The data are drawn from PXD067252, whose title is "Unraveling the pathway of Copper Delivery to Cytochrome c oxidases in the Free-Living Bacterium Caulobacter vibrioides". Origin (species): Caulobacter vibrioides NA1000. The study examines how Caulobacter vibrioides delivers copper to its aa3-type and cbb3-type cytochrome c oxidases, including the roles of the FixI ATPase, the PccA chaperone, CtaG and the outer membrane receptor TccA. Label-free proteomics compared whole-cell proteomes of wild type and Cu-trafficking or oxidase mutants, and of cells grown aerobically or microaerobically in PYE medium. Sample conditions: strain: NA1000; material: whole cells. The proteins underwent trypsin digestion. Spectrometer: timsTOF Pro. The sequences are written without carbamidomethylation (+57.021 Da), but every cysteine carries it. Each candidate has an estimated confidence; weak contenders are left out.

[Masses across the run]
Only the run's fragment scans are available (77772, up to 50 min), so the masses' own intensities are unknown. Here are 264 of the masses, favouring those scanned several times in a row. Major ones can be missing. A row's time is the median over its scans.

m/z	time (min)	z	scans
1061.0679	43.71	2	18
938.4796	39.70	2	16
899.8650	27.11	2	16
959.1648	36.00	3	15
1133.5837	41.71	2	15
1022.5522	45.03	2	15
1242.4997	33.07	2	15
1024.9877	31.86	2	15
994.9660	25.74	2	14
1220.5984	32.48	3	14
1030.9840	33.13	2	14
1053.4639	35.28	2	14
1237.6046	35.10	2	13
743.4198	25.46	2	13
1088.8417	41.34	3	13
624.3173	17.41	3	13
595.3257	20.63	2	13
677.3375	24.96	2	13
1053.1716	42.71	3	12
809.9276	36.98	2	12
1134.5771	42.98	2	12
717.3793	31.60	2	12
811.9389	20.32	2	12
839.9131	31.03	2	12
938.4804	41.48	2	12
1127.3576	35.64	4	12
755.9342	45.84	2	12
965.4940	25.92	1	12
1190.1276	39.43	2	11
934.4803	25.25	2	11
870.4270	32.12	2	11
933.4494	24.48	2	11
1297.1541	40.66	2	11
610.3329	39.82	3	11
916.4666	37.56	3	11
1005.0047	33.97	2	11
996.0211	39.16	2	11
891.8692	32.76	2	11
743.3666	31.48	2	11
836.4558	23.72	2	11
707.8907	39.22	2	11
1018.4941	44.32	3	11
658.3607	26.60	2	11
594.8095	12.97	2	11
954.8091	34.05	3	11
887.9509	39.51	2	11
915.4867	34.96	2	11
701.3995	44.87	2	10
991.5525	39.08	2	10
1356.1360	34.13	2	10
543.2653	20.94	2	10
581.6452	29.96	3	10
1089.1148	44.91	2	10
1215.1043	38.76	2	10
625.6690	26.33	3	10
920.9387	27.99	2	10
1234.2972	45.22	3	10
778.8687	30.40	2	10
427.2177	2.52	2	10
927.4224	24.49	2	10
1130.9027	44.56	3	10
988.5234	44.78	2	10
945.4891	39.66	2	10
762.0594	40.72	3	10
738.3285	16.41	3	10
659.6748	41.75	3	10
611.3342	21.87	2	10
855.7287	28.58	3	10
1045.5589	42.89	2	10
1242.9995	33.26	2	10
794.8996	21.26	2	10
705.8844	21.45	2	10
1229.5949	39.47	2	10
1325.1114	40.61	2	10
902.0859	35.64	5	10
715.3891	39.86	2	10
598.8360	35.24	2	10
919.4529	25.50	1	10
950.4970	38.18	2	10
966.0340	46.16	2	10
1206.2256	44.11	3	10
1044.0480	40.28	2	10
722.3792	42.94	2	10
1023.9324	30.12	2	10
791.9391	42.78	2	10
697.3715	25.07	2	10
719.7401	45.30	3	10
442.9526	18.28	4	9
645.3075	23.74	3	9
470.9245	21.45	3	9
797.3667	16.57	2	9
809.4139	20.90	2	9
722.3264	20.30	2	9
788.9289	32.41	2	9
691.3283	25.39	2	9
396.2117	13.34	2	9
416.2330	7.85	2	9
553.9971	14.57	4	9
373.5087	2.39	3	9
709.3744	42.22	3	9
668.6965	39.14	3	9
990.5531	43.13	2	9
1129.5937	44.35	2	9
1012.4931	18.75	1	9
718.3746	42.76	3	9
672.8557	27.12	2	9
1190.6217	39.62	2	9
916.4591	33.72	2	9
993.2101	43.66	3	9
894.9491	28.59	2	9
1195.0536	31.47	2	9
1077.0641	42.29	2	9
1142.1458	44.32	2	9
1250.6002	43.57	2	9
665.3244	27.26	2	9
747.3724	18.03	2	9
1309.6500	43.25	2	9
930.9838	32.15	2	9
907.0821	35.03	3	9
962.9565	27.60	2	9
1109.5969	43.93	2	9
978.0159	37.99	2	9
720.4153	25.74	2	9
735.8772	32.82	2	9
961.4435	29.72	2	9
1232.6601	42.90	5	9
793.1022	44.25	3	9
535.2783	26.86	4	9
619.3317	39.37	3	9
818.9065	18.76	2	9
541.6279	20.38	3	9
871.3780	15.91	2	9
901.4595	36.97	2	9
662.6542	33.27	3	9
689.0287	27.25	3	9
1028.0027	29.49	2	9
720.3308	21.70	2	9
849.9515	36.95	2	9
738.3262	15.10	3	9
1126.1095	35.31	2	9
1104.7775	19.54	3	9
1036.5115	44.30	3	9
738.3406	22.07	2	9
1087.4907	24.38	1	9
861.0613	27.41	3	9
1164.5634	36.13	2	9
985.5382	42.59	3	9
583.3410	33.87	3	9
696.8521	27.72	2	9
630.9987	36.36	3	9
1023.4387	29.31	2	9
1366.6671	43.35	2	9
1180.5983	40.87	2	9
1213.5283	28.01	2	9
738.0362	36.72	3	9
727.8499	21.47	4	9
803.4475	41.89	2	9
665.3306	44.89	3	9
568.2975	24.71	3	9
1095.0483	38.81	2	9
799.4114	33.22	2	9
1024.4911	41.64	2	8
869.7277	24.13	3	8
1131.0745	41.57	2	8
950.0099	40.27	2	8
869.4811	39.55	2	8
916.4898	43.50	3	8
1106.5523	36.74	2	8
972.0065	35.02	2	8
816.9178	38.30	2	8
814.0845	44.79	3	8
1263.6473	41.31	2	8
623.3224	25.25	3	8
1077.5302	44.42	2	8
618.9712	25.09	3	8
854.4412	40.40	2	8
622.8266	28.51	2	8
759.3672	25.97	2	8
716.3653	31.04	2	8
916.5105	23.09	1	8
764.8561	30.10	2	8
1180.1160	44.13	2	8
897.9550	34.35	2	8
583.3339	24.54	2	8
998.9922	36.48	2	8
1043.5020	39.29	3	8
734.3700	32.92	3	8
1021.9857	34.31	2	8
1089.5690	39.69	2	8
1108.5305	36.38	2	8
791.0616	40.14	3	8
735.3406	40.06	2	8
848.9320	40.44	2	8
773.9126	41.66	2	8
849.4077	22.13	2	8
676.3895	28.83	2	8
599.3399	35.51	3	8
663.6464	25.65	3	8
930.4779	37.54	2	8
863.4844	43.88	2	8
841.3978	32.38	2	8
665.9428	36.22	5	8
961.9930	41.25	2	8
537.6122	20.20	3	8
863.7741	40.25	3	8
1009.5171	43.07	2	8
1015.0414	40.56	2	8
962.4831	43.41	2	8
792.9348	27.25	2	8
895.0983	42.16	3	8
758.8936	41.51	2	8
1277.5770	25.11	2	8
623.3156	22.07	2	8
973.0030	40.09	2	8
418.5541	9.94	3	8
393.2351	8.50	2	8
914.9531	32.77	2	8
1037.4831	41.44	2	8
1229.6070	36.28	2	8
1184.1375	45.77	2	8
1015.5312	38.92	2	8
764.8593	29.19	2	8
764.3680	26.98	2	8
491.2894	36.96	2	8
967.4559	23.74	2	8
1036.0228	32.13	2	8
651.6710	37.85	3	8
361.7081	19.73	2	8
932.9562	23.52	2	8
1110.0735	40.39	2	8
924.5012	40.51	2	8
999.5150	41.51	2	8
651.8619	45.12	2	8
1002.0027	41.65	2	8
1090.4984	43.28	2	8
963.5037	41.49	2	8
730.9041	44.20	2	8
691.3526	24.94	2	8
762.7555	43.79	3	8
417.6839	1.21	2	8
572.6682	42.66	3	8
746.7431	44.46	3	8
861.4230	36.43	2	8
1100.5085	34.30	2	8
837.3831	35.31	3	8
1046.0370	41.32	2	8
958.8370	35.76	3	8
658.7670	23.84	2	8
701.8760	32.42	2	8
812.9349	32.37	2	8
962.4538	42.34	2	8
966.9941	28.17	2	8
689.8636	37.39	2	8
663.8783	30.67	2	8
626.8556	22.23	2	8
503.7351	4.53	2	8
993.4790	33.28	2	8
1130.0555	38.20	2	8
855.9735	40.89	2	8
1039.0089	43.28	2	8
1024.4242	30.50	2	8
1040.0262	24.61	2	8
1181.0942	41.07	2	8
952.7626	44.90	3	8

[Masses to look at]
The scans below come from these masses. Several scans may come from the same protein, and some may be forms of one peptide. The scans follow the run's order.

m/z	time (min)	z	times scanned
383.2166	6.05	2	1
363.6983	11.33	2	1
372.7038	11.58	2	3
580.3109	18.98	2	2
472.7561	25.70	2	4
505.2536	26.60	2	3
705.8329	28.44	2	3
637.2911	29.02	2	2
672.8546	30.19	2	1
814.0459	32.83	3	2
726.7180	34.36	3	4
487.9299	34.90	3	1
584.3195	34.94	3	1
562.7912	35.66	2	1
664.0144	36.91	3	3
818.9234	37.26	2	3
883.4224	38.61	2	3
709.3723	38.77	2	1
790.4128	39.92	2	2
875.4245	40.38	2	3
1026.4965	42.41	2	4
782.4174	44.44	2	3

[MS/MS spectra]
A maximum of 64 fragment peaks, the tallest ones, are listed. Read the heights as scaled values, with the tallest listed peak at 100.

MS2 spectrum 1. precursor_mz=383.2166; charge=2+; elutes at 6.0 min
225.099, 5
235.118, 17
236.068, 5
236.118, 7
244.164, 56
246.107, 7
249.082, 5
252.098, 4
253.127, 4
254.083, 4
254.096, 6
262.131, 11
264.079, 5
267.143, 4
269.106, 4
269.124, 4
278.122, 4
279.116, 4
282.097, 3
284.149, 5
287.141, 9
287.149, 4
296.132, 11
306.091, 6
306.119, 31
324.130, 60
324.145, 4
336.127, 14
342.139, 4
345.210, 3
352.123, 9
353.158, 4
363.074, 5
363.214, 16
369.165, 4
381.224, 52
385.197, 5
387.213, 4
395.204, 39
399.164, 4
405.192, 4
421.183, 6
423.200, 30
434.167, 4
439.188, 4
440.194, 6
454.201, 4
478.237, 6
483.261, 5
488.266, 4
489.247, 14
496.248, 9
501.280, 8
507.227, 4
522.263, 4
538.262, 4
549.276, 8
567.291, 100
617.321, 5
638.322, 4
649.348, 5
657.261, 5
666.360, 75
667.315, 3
Putative IDs:
1) VVADHPK (99%)
Ion assignments: 235.118 (internal HP), 244.164 (y2), 284.149 (y5^2), 324.130 (internal ADH), 363.214 (y3-H2O), 381.224 (y3), 421.183 (internal ADHP), 423.200 (internal VADH), 478.237 (y4-H2O), 496.248 (y4), 522.263 (b5), 549.276 (y5-H2O), 567.291 (y5), 666.360 (y6)

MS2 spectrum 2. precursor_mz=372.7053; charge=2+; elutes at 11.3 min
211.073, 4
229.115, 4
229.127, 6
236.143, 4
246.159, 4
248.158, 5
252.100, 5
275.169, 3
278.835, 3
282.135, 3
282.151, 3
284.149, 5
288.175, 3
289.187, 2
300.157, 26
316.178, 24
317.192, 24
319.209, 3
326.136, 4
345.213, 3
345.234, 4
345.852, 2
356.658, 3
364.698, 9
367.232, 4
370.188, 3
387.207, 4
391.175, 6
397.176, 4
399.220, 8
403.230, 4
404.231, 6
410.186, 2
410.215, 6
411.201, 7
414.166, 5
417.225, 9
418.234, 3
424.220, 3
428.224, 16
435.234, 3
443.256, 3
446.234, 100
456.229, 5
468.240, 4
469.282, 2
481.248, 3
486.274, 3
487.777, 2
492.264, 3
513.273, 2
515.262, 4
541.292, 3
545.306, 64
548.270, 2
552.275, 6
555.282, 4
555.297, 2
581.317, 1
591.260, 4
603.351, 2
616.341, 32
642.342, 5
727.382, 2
Putative IDs:
1) QAVEAAR (99%)
Ion assignments: 229.127 (y2-NH3), 246.159 (y2), 300.157 (y6-NH3^2), 317.192 (y3), 428.224 (y4-H2O), 446.234 (y4), 481.248 (b5-H2O), 545.306 (y5), 552.275 (b6-H2O), 616.341 (y6)

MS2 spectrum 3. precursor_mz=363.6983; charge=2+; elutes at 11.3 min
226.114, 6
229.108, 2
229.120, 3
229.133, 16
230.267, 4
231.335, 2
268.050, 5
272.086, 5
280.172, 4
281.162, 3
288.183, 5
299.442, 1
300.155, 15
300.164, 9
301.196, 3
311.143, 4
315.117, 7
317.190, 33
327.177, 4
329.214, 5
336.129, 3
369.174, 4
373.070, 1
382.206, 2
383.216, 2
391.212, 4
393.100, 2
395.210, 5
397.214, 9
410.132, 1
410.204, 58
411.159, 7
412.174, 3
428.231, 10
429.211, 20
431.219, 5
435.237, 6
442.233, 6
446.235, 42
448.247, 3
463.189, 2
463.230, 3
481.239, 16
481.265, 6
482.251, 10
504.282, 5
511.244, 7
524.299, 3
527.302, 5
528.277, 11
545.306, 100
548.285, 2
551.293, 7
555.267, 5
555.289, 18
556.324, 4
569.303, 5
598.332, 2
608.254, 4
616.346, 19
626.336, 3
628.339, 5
Putative IDs: not identified

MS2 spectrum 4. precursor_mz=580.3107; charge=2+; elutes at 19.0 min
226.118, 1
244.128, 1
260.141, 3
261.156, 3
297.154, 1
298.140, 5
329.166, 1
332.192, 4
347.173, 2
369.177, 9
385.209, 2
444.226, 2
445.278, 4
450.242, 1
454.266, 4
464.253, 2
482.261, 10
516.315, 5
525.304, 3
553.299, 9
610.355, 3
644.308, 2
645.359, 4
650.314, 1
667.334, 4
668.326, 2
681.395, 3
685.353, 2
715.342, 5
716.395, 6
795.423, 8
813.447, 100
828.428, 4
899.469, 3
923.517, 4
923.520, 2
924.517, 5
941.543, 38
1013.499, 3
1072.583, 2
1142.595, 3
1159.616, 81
Putative IDs:
1) SMKPAEALANK (99%)
Ion assignments: 244.128 (y2-NH3), 260.141 (internal MK), 261.156 (y2), 298.140 (internal PAE), 329.166 (b3-H2O), 332.192 (y3), 347.173 (b3), 369.177 (internal PAEA), 385.209 (internal AEAL), 444.226 (b4), 445.278 (y4), 450.242 (b9^2), 482.261 (internal PAEAL), 516.315 (y5), 553.299 (internal PAEALA), 644.308 (b6), 645.359 (y6), 715.342 (b7), 716.395 (y7), 813.447 (y8), 828.428 (b8), 899.469 (b9), 924.517 (y9-NH3), 941.543 (y9), 1013.499 (b10), 1072.583 (y10), 1159.616 (p)

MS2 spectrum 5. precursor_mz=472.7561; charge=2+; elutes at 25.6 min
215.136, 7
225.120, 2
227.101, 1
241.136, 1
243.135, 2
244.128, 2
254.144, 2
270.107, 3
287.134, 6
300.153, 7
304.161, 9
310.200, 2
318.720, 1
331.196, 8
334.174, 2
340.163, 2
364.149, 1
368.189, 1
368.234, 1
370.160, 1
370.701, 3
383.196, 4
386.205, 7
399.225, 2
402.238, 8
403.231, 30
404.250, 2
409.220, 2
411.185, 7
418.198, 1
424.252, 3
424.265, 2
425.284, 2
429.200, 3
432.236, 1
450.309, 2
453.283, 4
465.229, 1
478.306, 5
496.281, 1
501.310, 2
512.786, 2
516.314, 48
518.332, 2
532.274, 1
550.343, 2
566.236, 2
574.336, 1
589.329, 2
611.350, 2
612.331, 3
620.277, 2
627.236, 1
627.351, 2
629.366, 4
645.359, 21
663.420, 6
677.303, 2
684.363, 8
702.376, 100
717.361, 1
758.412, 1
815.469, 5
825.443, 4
Putative IDs:
1) EIGEIVER (99%)
Ion assignments: 215.136 (a2), 225.120 (b2-H2O), 243.135 (b2), 287.134 (y2-NH3), 300.153 (b3), 304.161 (y2), 386.205 (y3-NH3), 399.225 (y7-H2O^2), 403.231 (y3), 411.185 (b4-H2O), 429.200 (b4), 516.314 (y4), 627.351 (y5-H2O), 645.359 (y5), 684.363 (y6-H2O), 702.376 (y6), 815.469 (y7)

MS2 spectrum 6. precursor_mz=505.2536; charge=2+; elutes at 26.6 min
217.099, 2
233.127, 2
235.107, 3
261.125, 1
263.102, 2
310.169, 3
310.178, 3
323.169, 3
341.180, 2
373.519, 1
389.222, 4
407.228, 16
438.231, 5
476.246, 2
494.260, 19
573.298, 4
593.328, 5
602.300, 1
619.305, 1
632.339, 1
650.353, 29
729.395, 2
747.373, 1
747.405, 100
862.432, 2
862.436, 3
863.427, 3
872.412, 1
Putative IDs:
1) FDPGVSPYK (99%)
Ion assignments: 233.127 (internal PY-CO), 235.107 (a2), 261.125 (internal PY), 263.102 (b2), 310.178 (y2), 341.180 (internal PGVS), 389.222 (y3-H2O), 407.228 (y3), 438.231 (internal PGVSP), 476.246 (y4-H2O), 494.260 (y4), 593.328 (y5), 632.339 (y6-H2O), 650.353 (y6), 729.395 (y7-H2O), 747.405 (y7), 862.432 (y8)

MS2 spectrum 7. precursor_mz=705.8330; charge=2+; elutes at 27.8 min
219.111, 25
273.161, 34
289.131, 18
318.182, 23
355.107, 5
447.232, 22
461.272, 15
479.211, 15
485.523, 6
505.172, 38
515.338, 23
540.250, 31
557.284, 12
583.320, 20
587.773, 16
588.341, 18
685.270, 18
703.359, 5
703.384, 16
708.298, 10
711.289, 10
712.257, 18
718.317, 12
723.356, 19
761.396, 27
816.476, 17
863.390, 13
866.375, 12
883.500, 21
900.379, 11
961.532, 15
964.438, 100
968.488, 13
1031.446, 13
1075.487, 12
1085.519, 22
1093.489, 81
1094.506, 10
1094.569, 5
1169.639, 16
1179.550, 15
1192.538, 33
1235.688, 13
Putative IDs:
1) AFVETCDQLAQ(deam)K (55%)
2) AFVETCDQ(deam)LAQK (45%)
Ion assignments, taking the likeliest candidate: 219.111 (b2), 318.182 (b3), 447.232 (b4), 505.172 (internal TCDQ), 587.773 (y10-H2O^2), 588.341 (y5), 703.359 (y6), 708.298 (b6), 863.390 (y7), 964.438 (y8), 1075.487 (y9-H2O), 1093.489 (y9), 1192.538 (y10)

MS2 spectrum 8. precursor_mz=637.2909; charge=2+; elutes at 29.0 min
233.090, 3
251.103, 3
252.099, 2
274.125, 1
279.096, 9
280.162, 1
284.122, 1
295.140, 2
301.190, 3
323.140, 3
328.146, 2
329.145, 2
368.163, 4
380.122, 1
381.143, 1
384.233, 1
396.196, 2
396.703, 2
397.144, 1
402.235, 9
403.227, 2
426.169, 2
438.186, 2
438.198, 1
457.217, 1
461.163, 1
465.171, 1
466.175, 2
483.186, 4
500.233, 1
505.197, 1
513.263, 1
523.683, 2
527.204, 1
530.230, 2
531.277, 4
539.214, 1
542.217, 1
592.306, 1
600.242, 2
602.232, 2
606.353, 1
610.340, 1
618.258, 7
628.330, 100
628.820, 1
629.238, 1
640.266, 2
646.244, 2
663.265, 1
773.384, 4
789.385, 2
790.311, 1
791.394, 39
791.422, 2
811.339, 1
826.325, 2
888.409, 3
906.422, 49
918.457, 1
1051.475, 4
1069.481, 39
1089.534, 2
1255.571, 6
Putative IDs:
1) GFYDYPETGPK (99%)
Ion assignments: 251.103 (internal YD-CO), 279.096 (internal YD), 301.190 (y3), 368.163 (b3), 396.196 (y7^2), 402.235 (y4), 426.169 (internal FYD), 465.171 (b4-H2O), 483.186 (b4), 513.263 (y5-H2O), 531.277 (y5), 539.214 (internal YDYP), 618.258 (a5), 628.330 (y6), 646.244 (b5), 773.384 (y7-H2O), 791.394 (y7), 888.409 (y8-H2O), 906.422 (y8), 1051.475 (y9-H2O), 1069.481 (y9)

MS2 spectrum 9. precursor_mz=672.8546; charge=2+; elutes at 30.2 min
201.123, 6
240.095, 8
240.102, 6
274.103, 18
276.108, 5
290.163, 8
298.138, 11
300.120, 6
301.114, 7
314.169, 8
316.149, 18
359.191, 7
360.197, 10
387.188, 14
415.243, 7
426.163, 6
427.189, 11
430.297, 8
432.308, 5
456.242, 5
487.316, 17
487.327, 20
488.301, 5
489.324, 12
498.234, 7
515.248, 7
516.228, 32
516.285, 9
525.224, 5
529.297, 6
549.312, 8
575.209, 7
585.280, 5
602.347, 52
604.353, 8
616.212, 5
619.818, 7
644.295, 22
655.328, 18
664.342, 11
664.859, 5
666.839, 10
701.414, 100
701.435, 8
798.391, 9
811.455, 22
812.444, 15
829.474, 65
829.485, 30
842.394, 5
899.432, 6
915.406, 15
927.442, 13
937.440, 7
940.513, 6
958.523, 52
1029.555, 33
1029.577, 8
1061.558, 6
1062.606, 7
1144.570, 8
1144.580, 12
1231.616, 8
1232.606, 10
Putative IDs: not identified

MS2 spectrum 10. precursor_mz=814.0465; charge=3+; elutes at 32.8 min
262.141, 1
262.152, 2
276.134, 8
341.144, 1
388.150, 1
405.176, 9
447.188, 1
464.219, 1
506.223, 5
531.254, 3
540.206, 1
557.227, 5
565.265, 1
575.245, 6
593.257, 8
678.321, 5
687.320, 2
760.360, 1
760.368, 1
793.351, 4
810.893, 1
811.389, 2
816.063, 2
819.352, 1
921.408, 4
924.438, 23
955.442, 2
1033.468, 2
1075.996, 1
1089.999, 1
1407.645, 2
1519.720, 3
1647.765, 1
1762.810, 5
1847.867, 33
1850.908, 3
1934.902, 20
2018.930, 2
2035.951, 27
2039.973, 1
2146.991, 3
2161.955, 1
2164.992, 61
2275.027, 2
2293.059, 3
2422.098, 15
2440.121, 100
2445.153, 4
Putative IDs:
1) FQETSPEGRPYNIQDFGPDSR (99%)
Ion assignments: 262.152 (y2), 276.134 (b2), 388.150 (b3-NH3), 405.176 (b3), 506.223 (b4), 531.254 (y5), 565.265 (b10^2), 575.245 (b5-H2O), 593.257 (b5), 678.321 (y6), 760.360 (b13^2), 793.351 (y7), 811.389 (y14^2), 819.352 (b7), 921.408 (y8), 924.438 (y16^2), 955.442 (b16^2), 1089.999 (b19^2), 1519.720 (b13), 1647.765 (b14), 1762.810 (b15), 1847.867 (y16), 1934.902 (y17), 2018.930 (y18-NH3), 2035.951 (y18), 2146.991 (y19-H2O), 2161.955 (b19-NH3), 2164.992 (y19), 2275.027 (y20-H2O), 2293.059 (y20), 2440.121 (p)

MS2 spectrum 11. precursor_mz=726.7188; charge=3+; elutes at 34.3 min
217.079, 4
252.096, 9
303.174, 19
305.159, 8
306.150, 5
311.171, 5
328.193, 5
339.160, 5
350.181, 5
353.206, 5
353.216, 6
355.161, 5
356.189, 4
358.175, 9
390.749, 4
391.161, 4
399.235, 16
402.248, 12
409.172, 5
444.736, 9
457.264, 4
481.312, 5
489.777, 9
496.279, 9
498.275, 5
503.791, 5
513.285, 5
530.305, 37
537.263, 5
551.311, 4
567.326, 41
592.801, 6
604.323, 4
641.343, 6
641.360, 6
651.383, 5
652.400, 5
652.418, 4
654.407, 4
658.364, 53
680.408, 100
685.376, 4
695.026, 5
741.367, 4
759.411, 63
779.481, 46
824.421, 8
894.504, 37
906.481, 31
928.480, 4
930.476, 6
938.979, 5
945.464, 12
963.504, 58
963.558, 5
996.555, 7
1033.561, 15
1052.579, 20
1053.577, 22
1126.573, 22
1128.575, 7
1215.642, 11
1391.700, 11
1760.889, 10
Putative IDs:
1) KAQAPALVDTGYGFTQQVQR (99%)
Ion assignments: 303.174 (y2), 311.171 (b3-NH3), 328.193 (b3), 353.216 (internal APAL), 358.175 (internal TQQ), 399.235 (b4), 402.248 (y3), 444.736 (y7-H2O^2), 496.279 (b5), 498.275 (b10^2), 513.285 (y4-NH3), 530.305 (y4), 567.326 (b6), 641.343 (y5-NH3), 652.418 (a7), 658.364 (y5), 680.408 (b7), 741.367 (y13-NH3^2), 759.411 (y6), 779.481 (b8), 894.504 (b9), 906.481 (y7), 963.504 (y8), 1052.579 (b11), 1053.577 (b11+i), 1126.573 (y9), 1215.642 (b12)

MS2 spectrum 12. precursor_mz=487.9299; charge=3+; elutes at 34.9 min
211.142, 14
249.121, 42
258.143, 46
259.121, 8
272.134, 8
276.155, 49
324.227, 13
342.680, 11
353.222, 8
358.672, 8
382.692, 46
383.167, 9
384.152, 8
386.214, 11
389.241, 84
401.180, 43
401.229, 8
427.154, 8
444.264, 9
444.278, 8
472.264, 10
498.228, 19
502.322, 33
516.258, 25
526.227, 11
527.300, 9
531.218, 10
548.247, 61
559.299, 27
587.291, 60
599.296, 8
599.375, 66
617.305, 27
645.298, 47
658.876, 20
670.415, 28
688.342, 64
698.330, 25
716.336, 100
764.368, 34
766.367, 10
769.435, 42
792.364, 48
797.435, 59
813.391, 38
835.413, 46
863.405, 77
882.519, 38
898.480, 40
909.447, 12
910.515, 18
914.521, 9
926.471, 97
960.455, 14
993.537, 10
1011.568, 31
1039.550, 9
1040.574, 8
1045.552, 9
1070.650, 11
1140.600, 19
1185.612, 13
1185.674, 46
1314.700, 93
Putative IDs:
1) FEDRPFAPIIEK (99%)
Ion assignments: 211.142 (internal PI), 249.121 (a2), 258.143 (y2-H2O), 272.134 (internal DR), 276.155 (y2), 324.227 (internal PII), 383.167 (internal EDR-H2O), 389.241 (y3), 401.180 (internal EDR), 401.229 (internal RPF), 472.264 (internal RPFA), 498.228 (internal EDRP), 502.322 (y4), 516.258 (internal DRPF), 527.300 (y9-NH3^2), 531.218 (b4-NH3), 548.247 (b4), 599.375 (y5), 617.305 (a5), 645.298 (b5), 670.415 (y6), 764.368 (a6), 792.364 (b6), 835.413 (a7), 863.405 (b7), 914.521 (y8), 960.455 (b8), 1070.650 (y9), 1185.674 (y10), 1314.700 (y11)

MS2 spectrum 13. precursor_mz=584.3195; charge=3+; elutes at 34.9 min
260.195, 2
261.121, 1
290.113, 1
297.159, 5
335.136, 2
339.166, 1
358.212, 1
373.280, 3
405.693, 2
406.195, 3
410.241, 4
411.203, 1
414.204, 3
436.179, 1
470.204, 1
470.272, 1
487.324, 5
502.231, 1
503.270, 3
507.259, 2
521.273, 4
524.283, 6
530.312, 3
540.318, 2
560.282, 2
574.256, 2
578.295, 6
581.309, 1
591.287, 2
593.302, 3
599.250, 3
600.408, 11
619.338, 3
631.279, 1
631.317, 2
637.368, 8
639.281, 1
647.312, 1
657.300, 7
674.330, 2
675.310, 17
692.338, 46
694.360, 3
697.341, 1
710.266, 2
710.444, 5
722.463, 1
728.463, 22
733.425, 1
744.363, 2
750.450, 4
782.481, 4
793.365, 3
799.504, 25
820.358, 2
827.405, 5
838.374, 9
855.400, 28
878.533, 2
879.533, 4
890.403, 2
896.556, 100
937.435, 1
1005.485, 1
Putative IDs:
1) KQTYGNYPAQLNILK (99%)
Ion assignments: 260.195 (y2), 297.159 (internal PAQ), 335.136 (internal YGN), 358.212 (b3), 373.280 (y3), 410.241 (internal PAQL), 487.324 (y4), 521.273 (b4), 524.283 (internal PAQLN), 530.312 (y9^2), 560.282 (b5-H2O), 578.295 (b5), 600.408 (y5), 637.368 (internal PAQLNI), 674.330 (b6-H2O), 675.310 (b6-NH3), 692.338 (b6), 728.463 (y6), 782.481 (y7-NH3), 799.504 (y7), 827.405 (a7), 838.374 (b7-NH3), 855.400 (b7), 879.533 (y8-NH3), 896.556 (y8), 1005.485 (b9-H2O)

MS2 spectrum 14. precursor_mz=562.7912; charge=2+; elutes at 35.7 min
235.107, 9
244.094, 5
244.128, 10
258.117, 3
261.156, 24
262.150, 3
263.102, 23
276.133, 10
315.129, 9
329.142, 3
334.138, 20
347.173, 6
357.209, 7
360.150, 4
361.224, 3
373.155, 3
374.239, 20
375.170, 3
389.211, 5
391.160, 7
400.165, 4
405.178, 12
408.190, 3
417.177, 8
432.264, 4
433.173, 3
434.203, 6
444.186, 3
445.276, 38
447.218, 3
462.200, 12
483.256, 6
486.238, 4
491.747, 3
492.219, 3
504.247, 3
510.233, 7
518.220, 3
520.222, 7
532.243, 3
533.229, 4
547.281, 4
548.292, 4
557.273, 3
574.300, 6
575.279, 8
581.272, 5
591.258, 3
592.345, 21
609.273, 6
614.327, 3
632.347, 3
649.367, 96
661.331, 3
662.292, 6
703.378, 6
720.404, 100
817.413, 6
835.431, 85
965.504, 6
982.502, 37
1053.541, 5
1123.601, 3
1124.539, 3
Putative IDs:
1) AAFDAGFALNK (99%)
Ion assignments: 235.107 (internal FD-CO), 244.094 (internal DAG), 244.128 (y2-NH3), 261.156 (y2), 263.102 (internal FD), 276.133 (internal AGF), 334.138 (internal AFD), 347.173 (internal AGFA), 357.209 (y3-NH3), 374.239 (y3), 391.160 (internal FDAG), 405.178 (b4), 445.276 (y4), 491.747 (y9^2), 533.229 (b6), 592.345 (y5), 632.347 (y6-NH3), 649.367 (y6), 662.292 (b7-H2O), 703.378 (y7-NH3), 720.404 (y7), 817.413 (y8-H2O), 835.431 (y8), 982.502 (y9), 1053.541 (y10)

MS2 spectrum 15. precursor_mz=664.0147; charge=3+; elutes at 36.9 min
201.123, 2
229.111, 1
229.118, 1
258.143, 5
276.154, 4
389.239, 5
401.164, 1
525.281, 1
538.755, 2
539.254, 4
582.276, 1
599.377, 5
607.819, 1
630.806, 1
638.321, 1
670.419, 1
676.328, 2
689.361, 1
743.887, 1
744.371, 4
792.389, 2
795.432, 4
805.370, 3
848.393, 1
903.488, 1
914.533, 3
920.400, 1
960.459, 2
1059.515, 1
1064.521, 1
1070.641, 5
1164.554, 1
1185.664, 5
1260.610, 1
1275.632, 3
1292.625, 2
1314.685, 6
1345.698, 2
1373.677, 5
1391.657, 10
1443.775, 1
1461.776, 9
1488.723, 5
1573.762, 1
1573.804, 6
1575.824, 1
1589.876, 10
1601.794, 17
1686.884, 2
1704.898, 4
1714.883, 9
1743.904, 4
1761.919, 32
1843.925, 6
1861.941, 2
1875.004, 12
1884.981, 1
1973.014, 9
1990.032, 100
Relative to scan 12, the neutral mass is about 528.25 Da heavier. The peaks in common include that scan's y2, y3, y5, y6, y8, y9 and y10. Shifted by that mass: that scan's b7 to 1391.657 (b12 here), b8 to 1488.723 (b13 here).
Putative IDs:
1) DLGDKFEDRPFAPIIEK (99%)
Ion assignments: 201.123 (a2), 229.118 (b2), 258.143 (a3), 276.154 (y2), 389.239 (y3), 401.164 (b4), 538.755 (b9^2), 599.377 (y5), 670.419 (y6), 676.328 (b6), 792.389 (b14-H2O^2), 795.432 (y13^2), 805.370 (b7), 914.533 (y8), 920.400 (b8), 1070.641 (y9), 1185.664 (y10), 1391.657 (b12), 1443.775 (y12-H2O), 1461.776 (y12), 1488.723 (b13), 1573.804 (a14), 1589.876 (y13), 1601.794 (b14), 1686.884 (y14-H2O), 1704.898 (y14), 1714.883 (b15), 1743.904 (y15-H2O), 1761.919 (y15), 1843.925 (b16), 1875.004 (y16), 1990.032 (p)

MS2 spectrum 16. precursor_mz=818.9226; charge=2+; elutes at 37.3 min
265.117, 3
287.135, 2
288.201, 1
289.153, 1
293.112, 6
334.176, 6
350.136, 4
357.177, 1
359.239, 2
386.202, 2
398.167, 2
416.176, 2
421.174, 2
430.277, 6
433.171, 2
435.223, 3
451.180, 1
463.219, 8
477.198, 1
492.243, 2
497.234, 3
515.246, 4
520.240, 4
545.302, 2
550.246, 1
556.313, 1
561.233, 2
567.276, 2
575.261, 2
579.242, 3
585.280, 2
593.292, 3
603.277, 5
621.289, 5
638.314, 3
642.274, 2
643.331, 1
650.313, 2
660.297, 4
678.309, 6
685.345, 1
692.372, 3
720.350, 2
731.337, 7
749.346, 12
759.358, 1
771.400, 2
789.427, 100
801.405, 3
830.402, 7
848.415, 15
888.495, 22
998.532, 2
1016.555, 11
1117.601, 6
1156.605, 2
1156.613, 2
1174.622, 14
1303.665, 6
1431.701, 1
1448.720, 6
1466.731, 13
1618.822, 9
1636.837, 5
Putative IDs:
1) AVYEGTQVPFDAAIR (99%)
Ion assignments: 265.117 (internal YE-CO), 287.135 (internal GTQ), 288.201 (y2), 293.112 (internal YE), 334.176 (b3), 350.136 (internal YEG), 359.239 (y3), 386.202 (internal GTQV), 416.176 (internal EGTQ), 430.277 (y4), 435.223 (a4), 451.180 (internal YEGT), 463.219 (b4), 492.243 (a5), 520.240 (b5), 545.302 (y5), 593.292 (a6), 603.277 (b6-H2O), 621.289 (b6), 643.331 (y12-H2O^2), 692.372 (y6), 731.337 (b7-H2O), 749.346 (b7), 789.427 (y7), 830.402 (b8-H2O), 848.415 (b8), 888.495 (y8), 1016.555 (y9), 1117.601 (y10), 1156.613 (y11-H2O), 1174.622 (y11), 1303.665 (y12), 1448.720 (y13-H2O), 1466.731 (y13), 1636.837 (p)

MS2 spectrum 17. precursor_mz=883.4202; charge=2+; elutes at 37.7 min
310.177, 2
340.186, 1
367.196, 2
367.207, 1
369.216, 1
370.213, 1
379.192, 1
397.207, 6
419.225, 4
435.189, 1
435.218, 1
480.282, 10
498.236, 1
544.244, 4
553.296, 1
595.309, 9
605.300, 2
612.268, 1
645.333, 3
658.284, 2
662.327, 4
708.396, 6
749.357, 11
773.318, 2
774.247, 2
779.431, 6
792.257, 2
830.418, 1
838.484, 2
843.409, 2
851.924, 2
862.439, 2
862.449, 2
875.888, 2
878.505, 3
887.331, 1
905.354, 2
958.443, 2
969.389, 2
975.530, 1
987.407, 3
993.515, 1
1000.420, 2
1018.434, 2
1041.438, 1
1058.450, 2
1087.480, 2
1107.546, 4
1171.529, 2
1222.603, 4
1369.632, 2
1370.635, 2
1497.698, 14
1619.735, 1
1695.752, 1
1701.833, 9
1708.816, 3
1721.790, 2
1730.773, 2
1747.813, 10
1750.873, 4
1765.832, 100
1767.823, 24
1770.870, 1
Putative IDs:
1) GPLEM(ox)NDDVALDLGYK (99%)
Ion assignments: 310.177 (y2), 340.186 (internal PLE), 367.196 (y3), 369.216 (a4), 379.192 (b4-H2O), 397.207 (b4), 480.282 (y4), 544.244 (b5), 595.309 (y5), 658.284 (b6), 708.396 (y6), 773.318 (b7), 779.431 (y7), 878.505 (y8), 969.389 (b9-H2O), 975.530 (y9-H2O), 987.407 (b9), 993.515 (y9), 1041.438 (b10-NH3), 1058.450 (b10), 1171.529 (b11), 1222.603 (y11), 1369.632 (y12), 1370.635 (y12+i), 1619.735 (b15), 1708.816 (y15), 1765.832 (p)

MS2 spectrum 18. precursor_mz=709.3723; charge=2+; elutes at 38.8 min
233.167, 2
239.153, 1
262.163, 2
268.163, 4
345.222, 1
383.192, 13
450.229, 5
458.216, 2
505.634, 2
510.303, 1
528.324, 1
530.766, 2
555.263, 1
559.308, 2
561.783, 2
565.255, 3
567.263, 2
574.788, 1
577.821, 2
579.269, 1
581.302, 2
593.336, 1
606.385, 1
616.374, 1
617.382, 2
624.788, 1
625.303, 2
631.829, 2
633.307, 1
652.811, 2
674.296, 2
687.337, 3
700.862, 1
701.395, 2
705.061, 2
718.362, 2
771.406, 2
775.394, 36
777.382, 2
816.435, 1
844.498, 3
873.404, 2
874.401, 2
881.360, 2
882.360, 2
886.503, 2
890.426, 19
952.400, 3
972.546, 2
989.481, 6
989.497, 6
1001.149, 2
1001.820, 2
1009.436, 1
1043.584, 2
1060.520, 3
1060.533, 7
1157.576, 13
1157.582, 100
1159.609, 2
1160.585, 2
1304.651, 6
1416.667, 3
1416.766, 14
Putative IDs: no confident match

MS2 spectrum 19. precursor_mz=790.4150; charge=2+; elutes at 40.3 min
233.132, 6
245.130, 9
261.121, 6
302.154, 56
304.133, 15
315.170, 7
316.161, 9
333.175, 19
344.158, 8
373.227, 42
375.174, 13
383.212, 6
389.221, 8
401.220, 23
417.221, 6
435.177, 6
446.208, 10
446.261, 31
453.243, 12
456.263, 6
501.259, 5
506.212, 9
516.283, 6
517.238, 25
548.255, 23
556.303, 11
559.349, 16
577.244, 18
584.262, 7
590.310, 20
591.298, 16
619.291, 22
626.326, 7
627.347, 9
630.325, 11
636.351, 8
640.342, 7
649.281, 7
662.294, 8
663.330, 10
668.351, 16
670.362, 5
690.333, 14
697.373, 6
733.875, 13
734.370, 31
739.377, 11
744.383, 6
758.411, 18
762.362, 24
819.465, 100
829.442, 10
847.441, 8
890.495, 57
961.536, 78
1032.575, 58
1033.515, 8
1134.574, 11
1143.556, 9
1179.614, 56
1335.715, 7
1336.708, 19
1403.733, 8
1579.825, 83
Putative IDs:
1) LMGVM(ox)AAAPYLLEGK (99%)
Ion assignments: 245.130 (b2), 302.154 (b3), 304.133 (internal GVM(ox)), 315.170 (y3-H2O), 333.175 (y3), 373.227 (a4), 383.212 (b4-H2O), 401.220 (b4), 446.261 (y4), 548.255 (b5), 559.349 (y5), 590.310 (y11^2), 591.298 (a6), 619.291 (b6), 636.351 (y13-CH4SO^2), 668.351 (y13^2), 690.333 (b7), 697.373 (b8-CH4SO), 733.875 (y14^2), 819.465 (y7), 890.495 (y8), 961.536 (y9), 1032.575 (y10), 1134.574 (b11), 1179.614 (y11), 1335.715 (y13), 1579.825 (p)

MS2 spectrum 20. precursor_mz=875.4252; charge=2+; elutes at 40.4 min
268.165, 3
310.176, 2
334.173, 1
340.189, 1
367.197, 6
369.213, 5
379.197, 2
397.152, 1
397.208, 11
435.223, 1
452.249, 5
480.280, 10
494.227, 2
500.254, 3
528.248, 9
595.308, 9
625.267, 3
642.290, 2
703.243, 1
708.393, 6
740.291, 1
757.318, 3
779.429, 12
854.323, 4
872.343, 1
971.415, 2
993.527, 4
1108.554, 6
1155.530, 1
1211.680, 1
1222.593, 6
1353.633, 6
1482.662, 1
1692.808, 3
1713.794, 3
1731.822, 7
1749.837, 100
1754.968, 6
Compared with scan 17, the neutral mass is about 15.99 Da lighter. Shared peaks include scan 17's y2, y3, y4, y5, y6, y7, y9 and y11. Shifted by that mass: that scan's b5 to 528.248, b6 to 642.290, b7 to 757.318, b9 to 971.415, b11 to 1155.530.
Putative IDs:
1) GPLEMNDDVALDLGYK (99%)
Ion assignments: 268.165 (b3), 310.176 (y2), 334.173 (internal LGY), 340.189 (internal PLE), 367.197 (y3), 369.213 (a4), 379.197 (b4-H2O), 397.208 (b4), 480.280 (y4), 500.254 (a5), 528.248 (b5), 595.308 (y5), 625.267 (b6-NH3), 642.290 (b6), 708.393 (y6), 740.291 (b7-NH3), 757.318 (b7), 779.429 (y7), 872.343 (b8), 971.415 (b9), 993.527 (y9), 1108.554 (y10), 1155.530 (b11), 1222.593 (y11), 1353.633 (y12), 1482.662 (y13), 1692.808 (y15), 1749.837 (p)

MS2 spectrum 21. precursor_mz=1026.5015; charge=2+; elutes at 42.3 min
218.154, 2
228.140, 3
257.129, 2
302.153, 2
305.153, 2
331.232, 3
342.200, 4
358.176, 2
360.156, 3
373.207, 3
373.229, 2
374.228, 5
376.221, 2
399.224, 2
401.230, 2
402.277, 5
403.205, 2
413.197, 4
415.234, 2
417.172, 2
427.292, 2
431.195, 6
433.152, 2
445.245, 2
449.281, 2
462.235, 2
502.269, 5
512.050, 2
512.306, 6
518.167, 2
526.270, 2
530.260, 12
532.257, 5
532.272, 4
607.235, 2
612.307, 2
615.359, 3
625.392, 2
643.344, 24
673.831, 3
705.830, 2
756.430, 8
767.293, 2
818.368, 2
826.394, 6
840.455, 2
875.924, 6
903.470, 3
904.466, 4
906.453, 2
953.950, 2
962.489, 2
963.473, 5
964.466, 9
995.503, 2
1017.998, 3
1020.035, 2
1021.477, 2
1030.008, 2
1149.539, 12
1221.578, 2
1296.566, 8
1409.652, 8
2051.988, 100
Putative IDs:
1) MGLVEIIM(ox)GEETSDEALAK (99%)
Ion assignments: 218.154 (y2), 302.153 (b3), 331.232 (y3), 342.200 (internal LVE), 373.229 (a4), 399.224 (internal GLVE), 401.230 (b4), 402.277 (y4), 502.269 (a5), 530.260 (b5), 615.359 (a6), 643.344 (b6), 756.430 (b7), 826.394 (y15^2), 875.924 (y16^2), 903.470 (b8), 963.473 (y9), 1017.998 (p-NH3^2), 1149.539 (y11), 1296.566 (y12), 1409.652 (y13), 2051.988 (p)

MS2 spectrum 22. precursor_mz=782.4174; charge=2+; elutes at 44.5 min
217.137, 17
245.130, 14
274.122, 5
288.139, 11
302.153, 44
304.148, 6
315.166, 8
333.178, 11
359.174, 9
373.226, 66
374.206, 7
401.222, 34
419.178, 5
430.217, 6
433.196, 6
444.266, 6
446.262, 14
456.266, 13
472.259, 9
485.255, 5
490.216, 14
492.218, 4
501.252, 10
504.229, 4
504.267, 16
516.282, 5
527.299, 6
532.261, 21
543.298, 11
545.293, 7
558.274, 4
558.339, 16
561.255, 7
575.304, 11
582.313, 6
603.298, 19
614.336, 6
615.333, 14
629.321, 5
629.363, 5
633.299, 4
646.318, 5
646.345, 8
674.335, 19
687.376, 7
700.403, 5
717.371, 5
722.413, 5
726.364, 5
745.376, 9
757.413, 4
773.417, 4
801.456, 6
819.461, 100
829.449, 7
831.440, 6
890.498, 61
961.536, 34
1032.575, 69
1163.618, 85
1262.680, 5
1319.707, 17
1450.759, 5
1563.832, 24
Against scan 19, this peptide measures about 16.00 Da lighter. The peaks in common include that scan's b3, b4, y3, y4, y7, y8, y9 and y10. Moved by the same mass, divided by the ion's charge: scan 19's b5 to 532.261, b6 to 603.298, b7 to 674.335, y11 to 1163.618, y11^2 to 582.313.
Putative IDs:
1) LMGVMAAAPYLLEGK (99%)
Ion assignments: 217.137 (a2), 245.130 (b2), 274.122 (internal MAA), 288.139 (internal MGV), 302.153 (b3), 315.166 (y3-H2O), 333.178 (y3), 359.174 (internal GVMA), 373.226 (a4), 374.206 (internal PYL), 401.222 (b4), 419.178 (internal MGVM), 446.262 (y4), 504.267 (a5), 532.261 (b5), 575.304 (a6), 582.313 (y11^2), 603.298 (b6), 646.345 (a7), 674.335 (b7), 717.371 (y14-NH3^2), 722.413 (y6), 745.376 (b8), 773.417 (p-H2O^2), 801.456 (y7-H2O), 819.461 (y7), 890.498 (y8), 961.536 (y9), 1032.575 (y10), 1163.618 (y11), 1262.680 (y12), 1319.707 (y13), 1450.759 (y14), 1563.832 (p)

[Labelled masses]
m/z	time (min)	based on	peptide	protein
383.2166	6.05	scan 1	VVADHPK	Multifunctional fatty acid oxidation complex subunit alpha FadJ (A0A0H3C4F3)
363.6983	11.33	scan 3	unknown	-
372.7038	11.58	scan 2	QAVEAAR	Multifunctional fatty acid oxidation complex subunit alpha FadJ (A0A0H3C4F3)
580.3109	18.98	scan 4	SMKPAEALANK	Multifunctional fatty acid oxidation complex subunit alpha FadJ (A0A0H3C4F3)
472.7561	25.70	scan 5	EIGEIVER	Multifunctional fatty acid oxidation complex subunit alpha FadJ (A0A0H3C4F3)
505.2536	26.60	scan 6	FDPGVSPYK	Signal peptidase I (A0A0H3C8K1)
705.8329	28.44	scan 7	AFVETCDQLAQ(deam)K (site uncertain)	Multifunctional fatty acid oxidation complex subunit alpha FadJ (A0A0H3C4F3)
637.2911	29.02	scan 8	GFYDYPETGPK	Multifunctional fatty acid oxidation complex subunit alpha FadJ (A0A0H3C4F3)
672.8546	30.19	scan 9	unknown	-
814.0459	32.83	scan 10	FQETSPEGRPYNIQDFGPDSR	Signal peptidase I (A0A0H3C8K1)
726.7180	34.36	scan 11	KAQAPALVDTGYGFTQQVQR	Signal peptidase I (A0A0H3C8K1)
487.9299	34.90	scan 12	FEDRPFAPIIEK	Multifunctional fatty acid oxidation complex subunit alpha FadJ (A0A0H3C4F3)
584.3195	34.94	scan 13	KQTYGNYPAQLNILK	Multifunctional fatty acid oxidation complex subunit alpha FadJ (A0A0H3C4F3)
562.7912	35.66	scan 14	AAFDAGFALNK	Multifunctional fatty acid oxidation complex subunit alpha FadJ (A0A0H3C4F3)
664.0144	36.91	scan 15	DLGDKFEDRPFAPIIEK	Multifunctional fatty acid oxidation complex subunit alpha FadJ (A0A0H3C4F3)
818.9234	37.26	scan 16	AVYEGTQVPFDAAIR	Multifunctional fatty acid oxidation complex subunit alpha FadJ (A0A0H3C4F3)
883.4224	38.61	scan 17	GPLEM(ox)NDDVALDLGYK	Multifunctional fatty acid oxidation complex subunit alpha FadJ (A0A0H3C4F3)
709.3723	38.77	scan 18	unknown	-
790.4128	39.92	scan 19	LMGVM(ox)AAAPYLLEGK	Multifunctional fatty acid oxidation complex subunit alpha FadJ (A0A0H3C4F3)
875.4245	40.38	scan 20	GPLEMNDDVALDLGYK	Multifunctional fatty acid oxidation complex subunit alpha FadJ (A0A0H3C4F3)
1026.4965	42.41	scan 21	MGLVEIIM(ox)GEETSDEALAK	Multifunctional fatty acid oxidation complex subunit alpha FadJ (A0A0H3C4F3)
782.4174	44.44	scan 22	LMGVMAAAPYLLEGK	Multifunctional fatty acid oxidation complex subunit alpha FadJ (A0A0H3C4F3)

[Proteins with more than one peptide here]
- Scans 1, 2, 4, 5, 7, 8, 12, 13, 14, 15, 16, 17, 19, 20, 21 and 22: 14 peptides of Multifunctional fatty acid oxidation complex subunit alpha FadJ (CCNA_00074, A0A0H3C4F3). These scans cover residues 35-42, 90-100, 135-141, 166-191, 250-279, 468-486, 545-560, 568-584, 599-609, 642-648 and 689-700 of its 733 residues.
- Scans 6, 10 and 11: 3 peptides of Signal peptidase I (CCNA_01629, A0A0H3C8K1). These scans cover residues 139-179 and 208-216 of its 281 residues.